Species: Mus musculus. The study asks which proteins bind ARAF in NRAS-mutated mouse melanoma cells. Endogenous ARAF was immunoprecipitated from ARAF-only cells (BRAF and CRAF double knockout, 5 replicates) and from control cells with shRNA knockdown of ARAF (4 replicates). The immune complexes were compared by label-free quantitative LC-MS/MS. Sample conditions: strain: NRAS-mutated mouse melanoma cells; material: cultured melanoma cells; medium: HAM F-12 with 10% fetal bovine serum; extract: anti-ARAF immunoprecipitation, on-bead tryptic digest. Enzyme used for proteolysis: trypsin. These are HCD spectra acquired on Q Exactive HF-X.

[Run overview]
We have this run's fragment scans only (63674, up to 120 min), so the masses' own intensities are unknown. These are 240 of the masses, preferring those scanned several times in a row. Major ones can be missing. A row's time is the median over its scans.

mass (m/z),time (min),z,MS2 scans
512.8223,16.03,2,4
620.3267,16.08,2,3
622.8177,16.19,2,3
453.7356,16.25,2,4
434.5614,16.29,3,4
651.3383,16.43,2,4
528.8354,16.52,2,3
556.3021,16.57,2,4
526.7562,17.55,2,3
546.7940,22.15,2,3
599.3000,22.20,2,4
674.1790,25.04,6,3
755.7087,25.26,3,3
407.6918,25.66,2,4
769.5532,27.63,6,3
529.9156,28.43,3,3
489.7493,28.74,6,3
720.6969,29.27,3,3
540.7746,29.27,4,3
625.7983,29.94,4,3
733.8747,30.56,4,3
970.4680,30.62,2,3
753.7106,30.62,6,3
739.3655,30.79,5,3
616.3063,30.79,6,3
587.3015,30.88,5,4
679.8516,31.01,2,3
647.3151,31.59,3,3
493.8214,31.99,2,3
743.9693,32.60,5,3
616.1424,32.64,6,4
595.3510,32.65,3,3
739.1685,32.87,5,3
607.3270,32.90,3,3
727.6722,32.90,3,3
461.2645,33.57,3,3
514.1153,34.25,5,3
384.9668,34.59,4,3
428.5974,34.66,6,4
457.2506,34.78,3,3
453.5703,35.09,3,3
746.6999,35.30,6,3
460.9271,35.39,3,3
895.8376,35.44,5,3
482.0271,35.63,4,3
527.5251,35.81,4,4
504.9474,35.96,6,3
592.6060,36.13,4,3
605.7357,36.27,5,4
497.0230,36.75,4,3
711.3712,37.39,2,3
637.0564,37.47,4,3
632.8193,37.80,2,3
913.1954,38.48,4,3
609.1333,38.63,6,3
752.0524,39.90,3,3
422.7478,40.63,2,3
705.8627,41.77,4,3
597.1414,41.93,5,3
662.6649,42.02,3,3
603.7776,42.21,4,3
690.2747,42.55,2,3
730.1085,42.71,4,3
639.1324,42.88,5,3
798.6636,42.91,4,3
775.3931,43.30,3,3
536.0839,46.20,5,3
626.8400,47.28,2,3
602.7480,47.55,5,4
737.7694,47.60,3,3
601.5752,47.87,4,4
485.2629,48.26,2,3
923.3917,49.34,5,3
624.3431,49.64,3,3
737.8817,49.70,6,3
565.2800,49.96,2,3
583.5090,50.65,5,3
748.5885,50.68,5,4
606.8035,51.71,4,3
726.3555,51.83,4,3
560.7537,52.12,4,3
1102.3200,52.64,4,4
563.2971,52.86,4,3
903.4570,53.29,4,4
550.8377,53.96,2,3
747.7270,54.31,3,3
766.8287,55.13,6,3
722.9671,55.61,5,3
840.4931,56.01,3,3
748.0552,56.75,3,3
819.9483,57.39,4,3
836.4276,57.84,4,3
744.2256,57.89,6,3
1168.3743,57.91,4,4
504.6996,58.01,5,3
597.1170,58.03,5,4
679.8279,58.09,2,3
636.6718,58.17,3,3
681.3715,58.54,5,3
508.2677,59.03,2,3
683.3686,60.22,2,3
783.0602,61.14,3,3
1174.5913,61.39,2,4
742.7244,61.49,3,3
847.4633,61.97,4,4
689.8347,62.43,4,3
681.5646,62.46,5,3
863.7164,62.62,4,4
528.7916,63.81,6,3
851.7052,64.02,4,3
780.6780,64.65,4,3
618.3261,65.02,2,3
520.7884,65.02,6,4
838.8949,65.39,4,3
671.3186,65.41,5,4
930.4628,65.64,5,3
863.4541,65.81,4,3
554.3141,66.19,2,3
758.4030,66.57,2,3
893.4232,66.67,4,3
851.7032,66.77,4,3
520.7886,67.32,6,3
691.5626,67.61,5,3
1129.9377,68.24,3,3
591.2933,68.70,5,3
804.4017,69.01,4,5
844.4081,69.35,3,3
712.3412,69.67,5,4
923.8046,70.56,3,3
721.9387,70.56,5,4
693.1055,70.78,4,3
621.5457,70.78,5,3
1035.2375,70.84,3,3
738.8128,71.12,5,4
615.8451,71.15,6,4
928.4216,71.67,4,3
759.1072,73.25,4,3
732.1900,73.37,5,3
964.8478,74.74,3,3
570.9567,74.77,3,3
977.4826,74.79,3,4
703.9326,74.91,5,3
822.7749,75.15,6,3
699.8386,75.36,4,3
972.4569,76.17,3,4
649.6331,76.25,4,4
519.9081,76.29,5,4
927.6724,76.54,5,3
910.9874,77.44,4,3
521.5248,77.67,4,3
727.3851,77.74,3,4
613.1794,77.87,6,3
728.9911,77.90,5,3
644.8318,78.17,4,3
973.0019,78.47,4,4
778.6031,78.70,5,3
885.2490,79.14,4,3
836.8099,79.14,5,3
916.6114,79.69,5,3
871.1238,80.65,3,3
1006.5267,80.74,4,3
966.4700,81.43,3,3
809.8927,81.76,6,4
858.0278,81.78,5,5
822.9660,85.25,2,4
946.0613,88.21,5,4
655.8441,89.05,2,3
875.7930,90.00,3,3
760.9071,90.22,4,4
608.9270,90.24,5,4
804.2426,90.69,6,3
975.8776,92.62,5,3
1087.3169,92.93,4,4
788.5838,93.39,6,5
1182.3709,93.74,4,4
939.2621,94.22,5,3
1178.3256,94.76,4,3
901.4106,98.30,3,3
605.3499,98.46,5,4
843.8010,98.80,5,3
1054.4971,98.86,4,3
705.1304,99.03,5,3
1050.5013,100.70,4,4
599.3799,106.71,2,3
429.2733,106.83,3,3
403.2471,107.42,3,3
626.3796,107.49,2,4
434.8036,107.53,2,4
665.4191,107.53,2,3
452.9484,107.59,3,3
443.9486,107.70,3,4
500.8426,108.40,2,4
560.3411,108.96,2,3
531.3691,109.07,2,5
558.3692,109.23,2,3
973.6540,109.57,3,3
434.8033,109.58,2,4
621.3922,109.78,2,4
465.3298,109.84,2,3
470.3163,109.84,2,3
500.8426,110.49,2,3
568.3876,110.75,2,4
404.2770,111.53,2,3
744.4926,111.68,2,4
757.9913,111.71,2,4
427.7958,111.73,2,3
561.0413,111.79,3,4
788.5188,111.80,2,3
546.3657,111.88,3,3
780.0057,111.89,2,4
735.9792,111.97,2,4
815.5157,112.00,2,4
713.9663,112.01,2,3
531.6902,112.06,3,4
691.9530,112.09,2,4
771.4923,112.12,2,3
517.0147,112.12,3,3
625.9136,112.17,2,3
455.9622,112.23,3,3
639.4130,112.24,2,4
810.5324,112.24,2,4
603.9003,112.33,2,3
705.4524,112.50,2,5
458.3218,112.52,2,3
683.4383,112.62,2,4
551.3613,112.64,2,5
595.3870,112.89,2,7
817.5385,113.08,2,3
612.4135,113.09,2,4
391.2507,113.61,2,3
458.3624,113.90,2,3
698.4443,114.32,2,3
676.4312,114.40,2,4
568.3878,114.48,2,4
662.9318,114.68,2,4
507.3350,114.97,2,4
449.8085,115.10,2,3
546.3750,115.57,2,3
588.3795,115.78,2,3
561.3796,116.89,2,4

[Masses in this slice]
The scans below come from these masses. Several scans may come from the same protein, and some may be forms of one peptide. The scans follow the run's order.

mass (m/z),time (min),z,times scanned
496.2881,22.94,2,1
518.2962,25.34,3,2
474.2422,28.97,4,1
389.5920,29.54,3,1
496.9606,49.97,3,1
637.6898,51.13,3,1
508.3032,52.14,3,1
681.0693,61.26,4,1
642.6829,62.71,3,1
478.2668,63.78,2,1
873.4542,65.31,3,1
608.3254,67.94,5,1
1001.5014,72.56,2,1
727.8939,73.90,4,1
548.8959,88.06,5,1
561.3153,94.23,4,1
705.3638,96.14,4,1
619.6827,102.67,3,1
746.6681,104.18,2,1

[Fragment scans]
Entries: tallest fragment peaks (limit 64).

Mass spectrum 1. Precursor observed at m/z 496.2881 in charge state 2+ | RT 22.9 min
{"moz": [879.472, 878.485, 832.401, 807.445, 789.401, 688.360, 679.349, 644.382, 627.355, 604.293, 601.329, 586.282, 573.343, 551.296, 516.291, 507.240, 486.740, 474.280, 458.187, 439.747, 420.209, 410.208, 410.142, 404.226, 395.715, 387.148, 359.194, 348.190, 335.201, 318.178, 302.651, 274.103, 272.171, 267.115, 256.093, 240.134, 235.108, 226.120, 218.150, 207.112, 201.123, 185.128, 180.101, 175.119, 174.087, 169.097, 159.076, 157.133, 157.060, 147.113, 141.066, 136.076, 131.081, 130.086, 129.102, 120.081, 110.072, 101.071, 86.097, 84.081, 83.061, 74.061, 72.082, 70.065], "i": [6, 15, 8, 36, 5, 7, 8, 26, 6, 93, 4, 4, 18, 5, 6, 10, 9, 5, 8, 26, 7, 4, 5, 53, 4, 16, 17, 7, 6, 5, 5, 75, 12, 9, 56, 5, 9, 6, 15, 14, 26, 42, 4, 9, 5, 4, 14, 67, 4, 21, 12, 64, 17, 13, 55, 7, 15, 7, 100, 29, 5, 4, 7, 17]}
Annotation:
147.113: y1
318.178: y3
474.280: y4
573.343: y5
644.382: y6
807.445: y7
404.226: y7^2
878.485: y8
439.747: y8^2
185.128: b2
348.190: b3
129.102: y1-H2O
130.086: y1-NH3
627.355: y6-NH3
395.715: y7-NH3^2
157.133: a2
207.112: int. AY-CO
235.108: int. AY
72.082: immonium V
84.081: immonium K-NH3
86.097: immonium L/I
136.076: immonium Y
Best hit: LAYAVRGNK
Match confidence: almost certain
Other candidates: none
Protein: ATP-dependent RNA helicase DDX19A (Ddx19a, Q61655)

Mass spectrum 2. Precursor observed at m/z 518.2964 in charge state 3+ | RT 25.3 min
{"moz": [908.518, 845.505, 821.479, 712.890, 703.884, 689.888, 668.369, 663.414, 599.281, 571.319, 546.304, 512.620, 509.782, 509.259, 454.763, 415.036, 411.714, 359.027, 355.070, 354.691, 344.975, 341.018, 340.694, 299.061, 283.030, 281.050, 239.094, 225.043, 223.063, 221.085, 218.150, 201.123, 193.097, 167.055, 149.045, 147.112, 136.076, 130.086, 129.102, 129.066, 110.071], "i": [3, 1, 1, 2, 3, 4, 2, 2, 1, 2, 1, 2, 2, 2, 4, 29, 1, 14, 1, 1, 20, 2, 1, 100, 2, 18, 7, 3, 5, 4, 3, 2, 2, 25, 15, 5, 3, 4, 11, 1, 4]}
Annotation:
147.112: y1
218.150: y2
845.505: y7
571.319: b5
354.691: b6^2
411.714: b7^2
546.304: b9^2
668.369: b11^2
703.884: b12^2
129.102: y1-H2O
130.086: y1-NH3
201.123: y2-NH3
512.620: parent-NH3^3
110.071: immonium H
Best hit: SRVVEHNIRIMAK
Match confidence: highly likely
Other candidates: none
Protein: 26S proteasome non-ATPase regulatory subunit 12 (Psmd12, Q9D8W5)

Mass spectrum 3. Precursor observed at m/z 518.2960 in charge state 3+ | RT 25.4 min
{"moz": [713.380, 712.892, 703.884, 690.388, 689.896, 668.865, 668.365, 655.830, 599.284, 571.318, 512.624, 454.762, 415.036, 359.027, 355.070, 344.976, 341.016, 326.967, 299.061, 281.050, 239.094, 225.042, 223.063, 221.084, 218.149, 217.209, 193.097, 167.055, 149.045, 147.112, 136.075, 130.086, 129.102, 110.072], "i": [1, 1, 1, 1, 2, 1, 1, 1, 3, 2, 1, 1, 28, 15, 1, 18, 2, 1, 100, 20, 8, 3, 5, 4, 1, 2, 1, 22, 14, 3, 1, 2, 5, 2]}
Same precursor as scan 2 and at about the same time. Recurring here: scan 2's b5, b11^2, b12^2, y1 and y2.
Annotation:
147.112: y1
218.149: y2
571.318: b5
668.365: b11^2
703.884: b12^2
129.102: y1-H2O
130.086: y1-NH3
512.624: parent-NH3^3
110.072: immonium H
668.865: b11^2+i
Best hit: SRVVEHNIRIMAK
Match confidence: highly likely
Other candidates: none
Protein: 26S proteasome non-ATPase regulatory subunit 12 (Psmd12, Q9D8W5)

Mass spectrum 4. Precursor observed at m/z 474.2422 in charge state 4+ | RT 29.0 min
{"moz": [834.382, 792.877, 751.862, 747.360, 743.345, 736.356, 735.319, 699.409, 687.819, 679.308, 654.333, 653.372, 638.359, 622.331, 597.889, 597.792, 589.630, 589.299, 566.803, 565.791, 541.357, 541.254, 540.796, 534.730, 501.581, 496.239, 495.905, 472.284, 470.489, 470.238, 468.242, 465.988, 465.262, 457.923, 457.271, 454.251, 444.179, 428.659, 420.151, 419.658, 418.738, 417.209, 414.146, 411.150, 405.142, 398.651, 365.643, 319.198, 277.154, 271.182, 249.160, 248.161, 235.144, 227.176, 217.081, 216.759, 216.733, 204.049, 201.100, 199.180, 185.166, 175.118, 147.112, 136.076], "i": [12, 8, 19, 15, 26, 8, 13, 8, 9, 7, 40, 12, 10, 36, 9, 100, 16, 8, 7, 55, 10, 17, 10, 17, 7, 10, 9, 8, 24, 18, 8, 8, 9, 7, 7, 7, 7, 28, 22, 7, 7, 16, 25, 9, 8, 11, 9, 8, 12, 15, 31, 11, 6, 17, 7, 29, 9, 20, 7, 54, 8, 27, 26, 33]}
Annotation: no assignments
Best hit: unassigned

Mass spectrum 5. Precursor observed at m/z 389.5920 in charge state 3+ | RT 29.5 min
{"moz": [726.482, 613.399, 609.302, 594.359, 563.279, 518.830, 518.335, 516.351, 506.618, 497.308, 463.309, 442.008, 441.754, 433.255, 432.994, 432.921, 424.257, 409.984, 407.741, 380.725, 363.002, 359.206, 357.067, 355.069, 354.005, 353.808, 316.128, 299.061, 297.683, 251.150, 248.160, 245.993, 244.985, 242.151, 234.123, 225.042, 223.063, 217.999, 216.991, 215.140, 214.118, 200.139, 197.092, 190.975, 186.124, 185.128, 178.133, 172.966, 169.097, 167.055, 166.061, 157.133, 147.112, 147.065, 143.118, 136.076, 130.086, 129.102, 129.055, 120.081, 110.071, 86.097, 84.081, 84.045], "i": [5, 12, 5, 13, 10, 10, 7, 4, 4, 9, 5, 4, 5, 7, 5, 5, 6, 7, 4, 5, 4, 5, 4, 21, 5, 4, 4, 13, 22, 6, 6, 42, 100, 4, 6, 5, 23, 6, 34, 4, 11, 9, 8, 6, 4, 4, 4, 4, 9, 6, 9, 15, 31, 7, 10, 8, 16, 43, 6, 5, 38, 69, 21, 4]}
Annotation:
147.112: y1
516.351: y5
613.399: y6
726.482: y7
463.309: y9^2
242.151: b2
129.102: y1-H2O
130.086: y1-NH3
518.830: y10-NH3^2
424.257: b4-NH3
84.045: immonium Q-NH3
84.081: immonium K-NH3
86.097: immonium L/I
Best hit: IQAKLPGIAKK
Match confidence: almost certain
Other candidates: none
Protein: Reticulon-3 (Rtn3, Q9ES97)

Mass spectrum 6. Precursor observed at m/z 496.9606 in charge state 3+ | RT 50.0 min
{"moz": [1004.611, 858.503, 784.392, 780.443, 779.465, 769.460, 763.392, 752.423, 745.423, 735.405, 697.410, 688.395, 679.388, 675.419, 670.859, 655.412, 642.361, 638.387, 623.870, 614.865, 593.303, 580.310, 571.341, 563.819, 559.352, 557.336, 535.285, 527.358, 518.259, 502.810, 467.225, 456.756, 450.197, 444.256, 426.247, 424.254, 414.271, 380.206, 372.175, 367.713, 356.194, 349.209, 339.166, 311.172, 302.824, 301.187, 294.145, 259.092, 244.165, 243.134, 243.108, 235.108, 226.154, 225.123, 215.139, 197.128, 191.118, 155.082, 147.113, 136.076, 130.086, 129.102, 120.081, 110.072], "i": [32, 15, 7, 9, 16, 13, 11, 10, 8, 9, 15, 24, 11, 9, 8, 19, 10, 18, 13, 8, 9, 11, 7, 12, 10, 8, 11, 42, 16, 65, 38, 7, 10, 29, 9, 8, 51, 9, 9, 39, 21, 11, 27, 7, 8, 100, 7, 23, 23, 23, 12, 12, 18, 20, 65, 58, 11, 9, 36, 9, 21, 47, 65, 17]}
Annotation:
147.113: y1
779.465: y6
1004.611: y8
502.810: y8^2
559.352: y9^2
623.870: y10^2
688.395: y11^2
243.134: b2
372.175: b3
129.102: y1-H2O
130.086: y1-NH3
614.865: y10-H2O^2
679.388: y11-H2O^2
225.123: b2-H2O
215.139: a2
535.285: int. KYKD
745.423: int. PKYKDL
136.076: immonium Y
Best hit: LEEIPKYKDLLK
Match confidence: almost certain
Other candidates: none
Protein: 26S proteasome non-ATPase regulatory subunit 12 (Psmd12, Q9D8W5)

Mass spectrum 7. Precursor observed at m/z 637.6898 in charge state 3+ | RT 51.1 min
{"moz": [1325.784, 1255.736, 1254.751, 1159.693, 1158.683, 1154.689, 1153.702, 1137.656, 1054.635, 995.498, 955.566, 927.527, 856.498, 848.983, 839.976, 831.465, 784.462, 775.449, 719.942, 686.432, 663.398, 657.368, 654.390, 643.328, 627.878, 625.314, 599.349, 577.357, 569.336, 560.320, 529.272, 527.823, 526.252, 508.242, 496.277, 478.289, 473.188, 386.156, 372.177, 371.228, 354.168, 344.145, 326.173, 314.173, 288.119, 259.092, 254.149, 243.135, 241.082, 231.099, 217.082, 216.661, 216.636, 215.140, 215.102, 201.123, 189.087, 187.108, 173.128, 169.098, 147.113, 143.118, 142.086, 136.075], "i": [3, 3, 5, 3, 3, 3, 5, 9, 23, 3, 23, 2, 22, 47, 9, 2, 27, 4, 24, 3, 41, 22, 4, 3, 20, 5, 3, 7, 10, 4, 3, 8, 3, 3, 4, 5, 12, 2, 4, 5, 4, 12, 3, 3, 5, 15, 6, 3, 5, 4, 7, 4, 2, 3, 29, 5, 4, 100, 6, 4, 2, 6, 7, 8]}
Annotation:
147.113: y1
560.320: y4
657.368: y5
856.498: y7
955.566: y8
478.289: y8^2
1054.635: y9
527.823: y9^2
1153.702: y10
577.357: y10^2
1254.751: y11
627.878: y11^2
1325.784: y12
663.398: y12^2
719.942: y13^2
784.462: y14^2
848.983: y15^2
599.349: y16^3
215.102: b2
344.145: b3
473.188: b4
654.390: y12-H2O^2
775.449: y14-H2O^2
839.976: y15-H2O^2
187.108: a2
173.128: int. TV-CO
201.123: int. TV
215.140: int. EI-CO
231.099: int. EE-CO
241.082: int. EE-H2O
243.135: int. EI
259.092: int. EE
314.173: int. EIA
354.168: int. EEI-H2O
371.228: int. ATVV
372.177: int. EEI
Best hit: DVEEIATVVVAKPRQEK
Match confidence: almost certain
Other candidates: none
Protein: Protein LLP homolog (Llph, Q9D945)

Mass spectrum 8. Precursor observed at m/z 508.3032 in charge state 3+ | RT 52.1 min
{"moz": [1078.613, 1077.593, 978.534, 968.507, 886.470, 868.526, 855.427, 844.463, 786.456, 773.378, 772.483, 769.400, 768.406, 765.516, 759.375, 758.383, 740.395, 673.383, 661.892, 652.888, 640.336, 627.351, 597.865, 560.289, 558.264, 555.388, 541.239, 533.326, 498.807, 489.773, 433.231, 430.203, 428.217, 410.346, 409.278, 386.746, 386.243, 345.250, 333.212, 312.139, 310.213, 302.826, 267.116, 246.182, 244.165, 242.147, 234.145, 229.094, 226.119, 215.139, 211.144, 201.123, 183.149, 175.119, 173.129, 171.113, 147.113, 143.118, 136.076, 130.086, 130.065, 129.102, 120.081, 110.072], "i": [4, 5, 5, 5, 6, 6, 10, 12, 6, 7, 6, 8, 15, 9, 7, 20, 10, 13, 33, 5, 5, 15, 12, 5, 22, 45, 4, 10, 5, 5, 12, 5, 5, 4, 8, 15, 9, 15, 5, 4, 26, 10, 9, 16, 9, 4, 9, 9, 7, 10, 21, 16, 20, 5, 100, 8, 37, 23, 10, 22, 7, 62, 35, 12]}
Annotation:
147.113: y1
246.182: y2
345.250: y3
173.129: y3^2
555.388: y5
765.516: y7
597.865: y11^2
661.892: y12^2
201.123: b2
758.383: b7
855.427: b8
428.217: b8^2
968.507: b9
129.102: y1-H2O
130.086: y1-NH3
652.888: y12-H2O^2
310.213: int. PIV
409.278: int. PIVV
430.203: int. GRTD
Best hit: SLQGRTDPIPIVVK
Match confidence: almost certain
Other candidates: none
Protein: G patch domain-containing protein 8 (Gpatch8, A2A6A1)

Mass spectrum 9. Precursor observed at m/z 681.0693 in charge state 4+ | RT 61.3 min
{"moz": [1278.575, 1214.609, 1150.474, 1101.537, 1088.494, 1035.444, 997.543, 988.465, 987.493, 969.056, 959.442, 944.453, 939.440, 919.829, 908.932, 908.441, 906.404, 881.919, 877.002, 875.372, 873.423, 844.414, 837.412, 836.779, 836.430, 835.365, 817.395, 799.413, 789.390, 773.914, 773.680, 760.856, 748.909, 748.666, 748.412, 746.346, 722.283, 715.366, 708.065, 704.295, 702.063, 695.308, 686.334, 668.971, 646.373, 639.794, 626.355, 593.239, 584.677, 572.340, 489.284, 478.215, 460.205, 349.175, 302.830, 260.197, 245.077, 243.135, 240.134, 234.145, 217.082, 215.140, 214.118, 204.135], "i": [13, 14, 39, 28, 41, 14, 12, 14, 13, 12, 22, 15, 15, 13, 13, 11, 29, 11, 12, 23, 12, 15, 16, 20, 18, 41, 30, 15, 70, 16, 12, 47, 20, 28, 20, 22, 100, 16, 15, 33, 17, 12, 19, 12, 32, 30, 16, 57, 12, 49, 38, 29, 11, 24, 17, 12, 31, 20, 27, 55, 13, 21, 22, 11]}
Annotation:
234.145: y2
349.175: y3
478.215: y4
593.239: y5
722.283: y6
835.365: y7
906.404: y8
1035.444: y9
1150.474: y10
1278.575: y11
639.794: y11^2
760.856: y13^2
817.395: y14^2
881.919: y15^2
939.440: y16^2
214.118: b2
489.284: b4
715.366: b6
844.414: b7
959.442: b8
1088.494: b9
908.441: b15^2
460.205: y4-H2O
695.308: y12-H2O^2
215.140: int. EI-CO
217.082: int. ED-CO
243.135: int. EI
245.077: int. ED
Best hit: NVKFPEEDEILEKDEALEDEDSK
Match confidence: almost certain
Other candidates: none
Protein: Eukaryotic translation initiation factor 2 subunit 2 (Eif2s2, Q99L45)

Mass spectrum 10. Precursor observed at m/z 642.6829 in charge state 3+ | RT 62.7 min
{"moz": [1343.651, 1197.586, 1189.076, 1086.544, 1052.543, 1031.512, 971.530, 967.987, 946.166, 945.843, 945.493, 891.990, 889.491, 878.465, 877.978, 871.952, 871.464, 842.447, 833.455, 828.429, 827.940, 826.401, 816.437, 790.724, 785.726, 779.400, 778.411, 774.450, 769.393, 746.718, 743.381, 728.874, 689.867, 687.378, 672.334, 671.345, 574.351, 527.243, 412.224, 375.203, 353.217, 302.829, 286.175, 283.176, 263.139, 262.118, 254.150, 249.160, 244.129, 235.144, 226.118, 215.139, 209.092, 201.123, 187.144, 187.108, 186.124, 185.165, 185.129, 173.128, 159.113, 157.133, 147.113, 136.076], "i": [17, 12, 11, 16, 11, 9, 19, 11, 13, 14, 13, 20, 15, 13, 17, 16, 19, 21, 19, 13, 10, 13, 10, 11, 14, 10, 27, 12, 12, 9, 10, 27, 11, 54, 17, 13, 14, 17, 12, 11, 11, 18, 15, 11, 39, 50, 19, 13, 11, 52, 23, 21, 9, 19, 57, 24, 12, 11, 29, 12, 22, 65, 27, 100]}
Annotation:
147.113: y1
687.378: y5
971.530: y8
1086.544: y9
1343.651: y11
672.334: y11^2
728.874: y12^2
778.411: y13^2
827.940: y14^2
871.464: y15^2
185.129: b2
1197.586: y10-NH3
769.393: y13-H2O^2
254.150: b3-H2O
353.217: b4-H2O
157.133: a2
286.175: int. SVV
Best hit: ALSVVLEQDGVQPWKEK
Match confidence: almost certain
Other candidates: none
Protein: HBS1-like protein (Hbs1l, Q69ZS7)

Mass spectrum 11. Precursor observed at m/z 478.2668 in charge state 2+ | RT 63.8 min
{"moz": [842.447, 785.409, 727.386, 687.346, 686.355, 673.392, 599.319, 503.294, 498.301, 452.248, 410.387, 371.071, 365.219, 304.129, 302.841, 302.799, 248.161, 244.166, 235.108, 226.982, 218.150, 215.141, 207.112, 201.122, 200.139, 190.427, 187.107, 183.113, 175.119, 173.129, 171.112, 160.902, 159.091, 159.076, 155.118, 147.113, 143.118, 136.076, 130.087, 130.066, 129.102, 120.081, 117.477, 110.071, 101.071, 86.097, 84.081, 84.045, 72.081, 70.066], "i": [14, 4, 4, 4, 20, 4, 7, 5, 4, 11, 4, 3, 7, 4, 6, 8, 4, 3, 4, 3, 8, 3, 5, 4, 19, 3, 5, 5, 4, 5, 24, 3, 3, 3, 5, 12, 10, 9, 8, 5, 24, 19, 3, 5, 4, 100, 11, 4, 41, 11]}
Annotation:
147.113: y1
218.150: y2
365.219: y3
452.248: y4
599.319: y5
686.355: y6
785.409: y7
842.447: y8
171.112: b2
129.102: y1-H2O
130.087: y1-NH3
200.139: y2-H2O
201.122: y2-NH3
143.118: a2
187.107: int. VS
207.112: int. SF-CO
235.108: int. SF
72.081: immonium V
84.081: immonium K-NH3
86.097: immonium L/I
120.081: immonium F
Best hit: LGVSFSFAK
Match confidence: almost certain
Other candidates: none
Protein: G patch domain-containing protein 8 (Gpatch8, A2A6A1)

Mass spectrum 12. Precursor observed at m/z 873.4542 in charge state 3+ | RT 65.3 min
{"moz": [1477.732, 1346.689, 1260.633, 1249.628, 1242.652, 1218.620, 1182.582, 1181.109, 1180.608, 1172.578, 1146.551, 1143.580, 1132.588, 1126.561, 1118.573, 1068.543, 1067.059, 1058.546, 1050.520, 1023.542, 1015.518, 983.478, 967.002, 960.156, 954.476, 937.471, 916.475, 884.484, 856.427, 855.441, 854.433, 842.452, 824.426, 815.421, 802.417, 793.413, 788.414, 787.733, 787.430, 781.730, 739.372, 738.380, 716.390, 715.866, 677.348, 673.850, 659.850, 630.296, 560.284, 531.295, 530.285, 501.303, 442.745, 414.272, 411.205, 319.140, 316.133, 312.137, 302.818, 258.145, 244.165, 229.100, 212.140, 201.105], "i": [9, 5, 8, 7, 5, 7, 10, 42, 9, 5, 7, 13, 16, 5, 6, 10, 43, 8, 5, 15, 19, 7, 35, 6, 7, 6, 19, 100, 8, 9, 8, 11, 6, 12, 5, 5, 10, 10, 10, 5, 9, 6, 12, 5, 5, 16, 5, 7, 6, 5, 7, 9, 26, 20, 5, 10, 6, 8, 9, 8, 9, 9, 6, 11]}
Annotation:
414.272: y4
501.303: y5
716.390: y7
787.430: y8
884.484: y9
442.745: y9^2
1015.518: y10
1143.580: y11
1242.652: y12
967.002: y18^2
1023.542: y19^2
1067.059: y20^2
1132.588: y21^2
1181.109: y22^2
258.145: b3
738.380: b14^2
802.417: b15^2
1126.561: y11-NH3
815.421: y15-NH3^2
1058.546: y20-NH3^2
954.476: b10-H2O
793.413: b15-H2O^2
1050.520: b20-H2O^2
201.105: int. PM-CO
229.100: int. PM
316.133: int. PMS
Best hit: VGTPMSLTGQRFTVQMPASQSPAVK
Match confidence: almost certain
Other candidates: none
Protein: Transcription initiation factor TFIID subunit 9 (Taf9, Q8VI33)

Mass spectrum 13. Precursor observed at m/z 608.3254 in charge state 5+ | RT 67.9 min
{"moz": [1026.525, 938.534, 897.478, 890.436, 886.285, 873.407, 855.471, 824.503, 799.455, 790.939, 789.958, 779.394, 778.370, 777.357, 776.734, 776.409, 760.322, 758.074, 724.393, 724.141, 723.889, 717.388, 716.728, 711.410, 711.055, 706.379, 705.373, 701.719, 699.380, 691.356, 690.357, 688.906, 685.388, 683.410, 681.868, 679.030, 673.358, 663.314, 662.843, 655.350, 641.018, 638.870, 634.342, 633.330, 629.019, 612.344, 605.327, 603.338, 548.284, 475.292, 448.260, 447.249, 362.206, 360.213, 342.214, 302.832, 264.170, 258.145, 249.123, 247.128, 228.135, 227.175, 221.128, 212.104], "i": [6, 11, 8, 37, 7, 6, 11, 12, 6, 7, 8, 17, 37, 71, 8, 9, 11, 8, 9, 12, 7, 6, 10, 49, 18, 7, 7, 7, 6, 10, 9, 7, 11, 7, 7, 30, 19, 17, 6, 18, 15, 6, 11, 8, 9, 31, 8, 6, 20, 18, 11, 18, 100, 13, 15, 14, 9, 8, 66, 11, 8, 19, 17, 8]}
Annotation:
362.206: y3
548.284: y4
663.314: y5
777.357: y6
890.436: y7
776.409: y19^3
612.344: b6
711.410: b7
824.503: b8
938.534: b9
685.388: b12^2
855.471: b15^2
641.018: b17^3
679.030: b18^3
716.728: b19^3
258.145: y2-NH3
760.322: y6-NH3
873.407: y7-NH3
212.104: int. PN
227.175: int. LL
228.135: int. IN
Best hit: VDRLAGVINFQRPKDPNNLLNDWSQK
Match confidence: almost certain
Other candidates: none
Protein: 26S proteasome non-ATPase regulatory subunit 12 (Psmd12, Q9D8W5)

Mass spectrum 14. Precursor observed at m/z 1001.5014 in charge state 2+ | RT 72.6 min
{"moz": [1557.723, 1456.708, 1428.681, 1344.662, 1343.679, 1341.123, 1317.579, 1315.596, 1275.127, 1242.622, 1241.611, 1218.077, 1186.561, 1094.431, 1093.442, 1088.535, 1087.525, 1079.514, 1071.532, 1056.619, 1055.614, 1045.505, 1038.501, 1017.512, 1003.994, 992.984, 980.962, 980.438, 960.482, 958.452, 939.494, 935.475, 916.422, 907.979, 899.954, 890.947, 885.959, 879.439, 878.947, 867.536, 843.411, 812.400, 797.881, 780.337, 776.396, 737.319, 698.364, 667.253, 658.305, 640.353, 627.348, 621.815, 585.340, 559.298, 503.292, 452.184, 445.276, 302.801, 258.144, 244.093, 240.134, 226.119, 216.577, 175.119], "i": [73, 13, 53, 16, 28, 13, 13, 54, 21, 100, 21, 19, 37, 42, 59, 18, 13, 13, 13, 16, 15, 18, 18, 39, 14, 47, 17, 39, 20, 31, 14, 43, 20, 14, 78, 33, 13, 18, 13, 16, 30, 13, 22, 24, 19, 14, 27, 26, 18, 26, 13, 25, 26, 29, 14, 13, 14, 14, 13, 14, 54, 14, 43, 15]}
Annotation:
445.276: y4
627.348: b5
843.411: b7
958.452: b8
1071.532: b9
1186.561: b10
1315.596: b11
658.305: b11^2
1428.681: b12
1557.723: b13
899.954: b15^2
935.475: b16^2
890.947: b15-H2O^2
992.984: parent-NH3^2
Best hit: IERLDTDDLDEIEKIAN
Match confidence: almost certain
Other candidates: none
Protein: ATP-dependent RNA helicase DDX19A (Ddx19a, Q61655)

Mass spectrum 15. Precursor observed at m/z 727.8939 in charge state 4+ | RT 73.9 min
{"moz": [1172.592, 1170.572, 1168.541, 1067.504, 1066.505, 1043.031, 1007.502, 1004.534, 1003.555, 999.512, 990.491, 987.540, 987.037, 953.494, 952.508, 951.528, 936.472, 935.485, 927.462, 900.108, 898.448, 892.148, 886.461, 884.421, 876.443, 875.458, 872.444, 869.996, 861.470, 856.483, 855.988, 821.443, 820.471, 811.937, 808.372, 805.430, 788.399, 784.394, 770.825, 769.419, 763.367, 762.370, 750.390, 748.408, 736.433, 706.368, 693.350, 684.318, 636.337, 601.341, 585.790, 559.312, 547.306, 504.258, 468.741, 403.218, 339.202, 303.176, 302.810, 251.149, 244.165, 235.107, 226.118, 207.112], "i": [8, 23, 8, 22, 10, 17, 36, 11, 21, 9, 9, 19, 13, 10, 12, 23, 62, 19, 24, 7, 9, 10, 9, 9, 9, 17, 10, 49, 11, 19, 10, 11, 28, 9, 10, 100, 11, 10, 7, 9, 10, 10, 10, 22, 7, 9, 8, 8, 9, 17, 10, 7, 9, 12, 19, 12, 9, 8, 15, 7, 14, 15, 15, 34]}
Annotation:
601.341: y5
748.408: y6
805.430: y7
403.218: y7^2
936.472: y8
468.741: y8^2
1007.502: y9
504.258: y9^2
1170.572: y10
585.790: y10^2
784.394: y14^2
953.494: y17^2
892.148: y23^3
235.107: b2
762.370: b6
875.458: b7
1003.555: b8
820.471: b14^2
547.306: b14^3
869.996: b15^2
951.528: b16^2
987.037: b17^2
788.399: y7-NH3
990.491: y9-NH3
811.937: b14-NH3^2
861.470: b15-NH3^2
207.112: a2
226.118: int. PQ
339.202: int. PQL
987.540: b17^2+i
Best hit: SFEELRLKPQLLQGVYAMGFNRPSK
Match confidence: almost certain
Other candidates: none
Protein: ATP-dependent RNA helicase DDX19A (Ddx19a, Q61655)

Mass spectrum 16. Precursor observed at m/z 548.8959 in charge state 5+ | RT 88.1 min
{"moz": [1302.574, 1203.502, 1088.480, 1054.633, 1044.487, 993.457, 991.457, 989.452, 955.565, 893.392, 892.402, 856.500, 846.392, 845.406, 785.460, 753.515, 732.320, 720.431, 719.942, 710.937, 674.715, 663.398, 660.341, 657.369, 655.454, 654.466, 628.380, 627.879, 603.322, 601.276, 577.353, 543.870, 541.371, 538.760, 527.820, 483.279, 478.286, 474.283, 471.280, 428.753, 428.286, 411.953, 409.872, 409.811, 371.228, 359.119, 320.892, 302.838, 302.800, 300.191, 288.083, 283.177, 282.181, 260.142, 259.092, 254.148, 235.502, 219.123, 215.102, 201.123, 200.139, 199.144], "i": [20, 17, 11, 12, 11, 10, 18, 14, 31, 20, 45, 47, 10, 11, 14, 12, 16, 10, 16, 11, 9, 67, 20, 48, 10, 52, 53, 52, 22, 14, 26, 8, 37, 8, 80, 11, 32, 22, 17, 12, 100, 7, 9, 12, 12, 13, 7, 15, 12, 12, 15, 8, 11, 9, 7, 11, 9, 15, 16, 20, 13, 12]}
Compared with scan 7, the neutral mass is about 829.40 Da heavier. Shared peaks include that scan's y8, y8^2, y9, y9^2, y10^2, y11^2, y12^2 and y13^2. Moved by the same mass: scan 7's b4 to 1302.574 (b12 here).
Annotation:
657.369: y5
785.460: y6
856.500: y7
428.753: y7^2
955.565: y8
478.286: y8^2
1054.633: y9
527.820: y9^2
577.353: y10^2
627.879: y11^2
663.398: y12^2
719.942: y13^2
215.102: b2
1302.574: b12
710.937: y13-H2O^2
282.181: int. TVV-H2O
288.083: int. DGD
300.191: int. TVV
359.119: int. DGDA
371.228: int. ATVV
628.380: y11^2+i
Best hit: VDGDALMKDVEEIATVVVAKPRQEK
Match confidence: highly likely
Other candidates: none
Protein: Protein LLP homolog (Llph, Q9D945)

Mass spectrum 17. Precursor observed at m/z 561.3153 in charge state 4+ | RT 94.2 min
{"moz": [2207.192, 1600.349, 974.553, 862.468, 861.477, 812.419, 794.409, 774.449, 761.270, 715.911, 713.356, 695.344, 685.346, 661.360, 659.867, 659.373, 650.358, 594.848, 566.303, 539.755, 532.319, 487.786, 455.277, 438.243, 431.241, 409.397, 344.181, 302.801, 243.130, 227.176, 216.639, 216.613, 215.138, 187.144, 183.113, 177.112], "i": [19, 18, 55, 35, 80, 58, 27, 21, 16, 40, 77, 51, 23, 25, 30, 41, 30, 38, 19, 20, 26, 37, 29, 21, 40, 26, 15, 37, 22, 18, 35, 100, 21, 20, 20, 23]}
Annotation:
532.319: y4
661.360: y5
774.449: y6
861.477: y7
431.241: y7^2
974.553: y8
487.786: y8^2
594.848: y10^2
659.373: y11^2
715.911: y12^2
713.356: b6
812.419: b7
650.358: y11-H2O^2
438.243: b4-H2O
566.303: b5-H2O
695.344: b6-H2O
794.409: b7-H2O
187.144: int. TL-CO
215.138: int. TL
227.176: int. LL
344.181: int. IET
Best hit: EGRLQEVIETLLSLEKQTR
Match confidence: almost certain
Other candidates: none
Protein: 26S proteasome non-ATPase regulatory subunit 12 (Psmd12, Q9D8W5)

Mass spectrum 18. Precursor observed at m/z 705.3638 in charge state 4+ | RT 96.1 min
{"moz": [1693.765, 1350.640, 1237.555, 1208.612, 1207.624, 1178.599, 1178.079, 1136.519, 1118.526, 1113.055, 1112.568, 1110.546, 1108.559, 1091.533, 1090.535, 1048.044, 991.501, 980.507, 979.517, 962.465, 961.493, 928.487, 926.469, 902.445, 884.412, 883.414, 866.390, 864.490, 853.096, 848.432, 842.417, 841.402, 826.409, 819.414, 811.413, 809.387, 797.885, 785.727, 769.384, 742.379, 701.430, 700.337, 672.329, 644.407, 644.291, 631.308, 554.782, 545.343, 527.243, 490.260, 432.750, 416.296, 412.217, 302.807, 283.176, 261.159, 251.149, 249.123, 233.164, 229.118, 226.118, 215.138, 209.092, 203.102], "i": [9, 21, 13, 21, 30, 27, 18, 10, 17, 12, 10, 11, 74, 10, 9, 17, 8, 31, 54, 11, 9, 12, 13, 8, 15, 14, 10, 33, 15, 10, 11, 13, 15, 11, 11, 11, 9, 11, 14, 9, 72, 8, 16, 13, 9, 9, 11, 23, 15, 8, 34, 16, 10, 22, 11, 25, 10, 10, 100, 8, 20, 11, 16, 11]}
Annotation:
416.296: y3
545.343: y4
644.407: y5
701.430: y6
864.490: y7
432.750: y7^2
979.517: y8
490.260: y8^2
1108.559: y9
554.782: y9^2
1207.624: y10
991.501: y16^2
1048.044: y17^2
1112.568: y18^2
1178.079: y19^2
785.727: y19^3
819.414: y20^3
853.096: y21^3
261.159: b2
961.493: y8-H2O
1090.535: y9-H2O
1091.533: y9-NH3
233.164: a2
203.102: int. TT
215.138: int. TL
229.118: int. VE
249.123: int. FT
Best hit: LFTTMELMRWSTLVEDYGVELRK selected as M+1
Match confidence: almost certain
Other candidates: none
Protein: 26S proteasome non-ATPase regulatory subunit 12 (Psmd12, Q9D8W5)

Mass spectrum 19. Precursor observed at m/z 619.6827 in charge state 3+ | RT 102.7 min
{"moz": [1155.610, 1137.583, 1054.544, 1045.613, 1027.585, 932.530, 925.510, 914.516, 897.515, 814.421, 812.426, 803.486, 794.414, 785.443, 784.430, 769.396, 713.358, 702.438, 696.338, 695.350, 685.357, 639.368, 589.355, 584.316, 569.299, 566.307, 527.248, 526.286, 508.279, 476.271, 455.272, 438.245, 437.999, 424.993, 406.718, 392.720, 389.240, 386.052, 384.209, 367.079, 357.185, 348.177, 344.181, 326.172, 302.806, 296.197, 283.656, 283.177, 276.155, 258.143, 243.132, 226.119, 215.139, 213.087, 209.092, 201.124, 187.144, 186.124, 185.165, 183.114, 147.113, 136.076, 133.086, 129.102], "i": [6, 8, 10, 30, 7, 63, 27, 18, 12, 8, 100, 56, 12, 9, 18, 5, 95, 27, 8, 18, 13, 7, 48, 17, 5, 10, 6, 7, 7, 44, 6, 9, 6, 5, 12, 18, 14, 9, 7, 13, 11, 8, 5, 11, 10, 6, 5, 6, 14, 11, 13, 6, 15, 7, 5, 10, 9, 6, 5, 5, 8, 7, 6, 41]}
Against scan 17, the neutral mass is about 385.21 Da lighter. Shared peaks include scan 17's b6 and b7. Shifted by that mass: scan 17's y4 to 147.113 (y1 here), y5 to 276.155 (y2 here), y6 to 389.240 (y3 here), y7 to 476.271 (y4 here), y8 to 589.355 (y5 here).
Annotation:
147.113: y1
276.155: y2
389.240: y3
476.271: y4
589.355: y5
702.438: y6
803.486: y7
932.530: y8
1045.613: y9
584.316: b5
713.358: b6
357.185: b6^2
812.426: b7
406.718: b7^2
925.510: b8
1054.544: b9
1155.610: b10
129.102: y1-H2O
258.143: y2-H2O
914.516: y8-H2O
438.245: b4-H2O
566.307: b5-H2O
283.656: b5-H2O^2
695.350: b6-H2O
696.338: b6-NH3
348.177: b6-H2O^2
794.414: b7-H2O
1137.583: b10-H2O
569.299: b10-H2O^2
784.430: a7
897.515: a8
183.114: int. LS-H2O
187.144: int. TL-CO
201.124: int. LS
215.139: int. TL
243.132: int. IE
326.172: int. IET-H2O
344.181: int. IET
455.272: int. GRLQ
Best hit: EGRLQEVIETLLSLEK
Match confidence: almost certain
Other candidates: none
Protein: 26S proteasome non-ATPase regulatory subunit 12 (Psmd12, Q9D8W5)

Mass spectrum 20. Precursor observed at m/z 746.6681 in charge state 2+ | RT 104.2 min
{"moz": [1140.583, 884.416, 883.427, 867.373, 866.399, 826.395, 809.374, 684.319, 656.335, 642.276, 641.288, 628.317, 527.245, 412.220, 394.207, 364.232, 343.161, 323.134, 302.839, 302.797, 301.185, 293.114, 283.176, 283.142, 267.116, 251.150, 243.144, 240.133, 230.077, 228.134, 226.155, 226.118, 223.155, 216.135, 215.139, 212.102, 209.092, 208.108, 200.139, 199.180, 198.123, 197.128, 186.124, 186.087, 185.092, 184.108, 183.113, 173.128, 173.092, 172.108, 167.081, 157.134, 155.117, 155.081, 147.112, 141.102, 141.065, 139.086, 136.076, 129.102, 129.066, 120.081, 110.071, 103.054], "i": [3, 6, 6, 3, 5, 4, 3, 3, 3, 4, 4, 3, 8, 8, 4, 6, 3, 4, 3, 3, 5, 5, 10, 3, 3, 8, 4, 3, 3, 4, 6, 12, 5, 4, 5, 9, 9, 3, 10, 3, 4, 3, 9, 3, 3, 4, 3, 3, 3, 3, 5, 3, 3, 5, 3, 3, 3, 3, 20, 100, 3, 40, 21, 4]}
Annotation: no assignments
Best hit: no reliable match

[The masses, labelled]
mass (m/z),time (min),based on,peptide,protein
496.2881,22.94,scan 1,LAYAVRGNK,Ddx19a
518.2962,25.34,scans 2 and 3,SRVVEHNIRIMAK,Psmd12
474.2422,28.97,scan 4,unknown,-
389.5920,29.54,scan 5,IQAKLPGIAKK,Rtn3
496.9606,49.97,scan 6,LEEIPKYKDLLK,Psmd12
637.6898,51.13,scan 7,DVEEIATVVVAKPRQEK,Llph
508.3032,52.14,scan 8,SLQGRTDPIPIVVK,Gpatch8
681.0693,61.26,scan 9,NVKFPEEDEILEKDEALEDEDSK,Eif2s2
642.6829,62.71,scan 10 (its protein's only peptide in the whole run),ALSVVLEQDGVQPWKEK,Hbs1l (rests on one peptide)
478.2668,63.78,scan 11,LGVSFSFAK,Gpatch8
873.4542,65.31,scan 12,VGTPMSLTGQRFTVQMPASQSPAVK,Taf9
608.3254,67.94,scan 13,VDRLAGVINFQRPKDPNNLLNDWSQK,Psmd12
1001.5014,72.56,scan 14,IERLDTDDLDEIEKIAN,Ddx19a
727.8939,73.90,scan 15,SFEELRLKPQLLQGVYAMGFNRPSK,Ddx19a
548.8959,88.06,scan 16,VDGDALMKDVEEIATVVVAKPRQEK,Llph
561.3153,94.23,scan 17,EGRLQEVIETLLSLEKQTR,Psmd12
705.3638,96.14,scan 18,LFTTMELMRWSTLVEDYGVELRK selected as M+1,Psmd12
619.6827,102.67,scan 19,EGRLQEVIETLLSLEK,Psmd12
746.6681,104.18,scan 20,unknown,-

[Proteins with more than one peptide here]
- Scans 1, 14 and 15: 3 peptides of ATP-dependent RNA helicase DDX19A (Ddx19a, Q61655). These scans cover residues 92-116, 193-201 and 462-478 of its 478 residues.
- Scans 2, 3, 6, 13, 17, 18 and 19: 6 peptides of 26S proteasome non-ATPase regulatory subunit 12 (Psmd12, Q9D8W5). These scans cover residues 37-55, 296-330, 356-368 and 406-431 of its 456 residues.
- Scans 7 and 16: 2 peptides of Protein LLP homolog (Llph, Q9D945). These scans cover residues 35-59 of its 130 residues.
- Scans 8 and 11: 2 peptides of G patch domain-containing protein 8 (Gpatch8, A2A6A1). These scans cover residues 62-75 and 298-306 of its 1505 residues.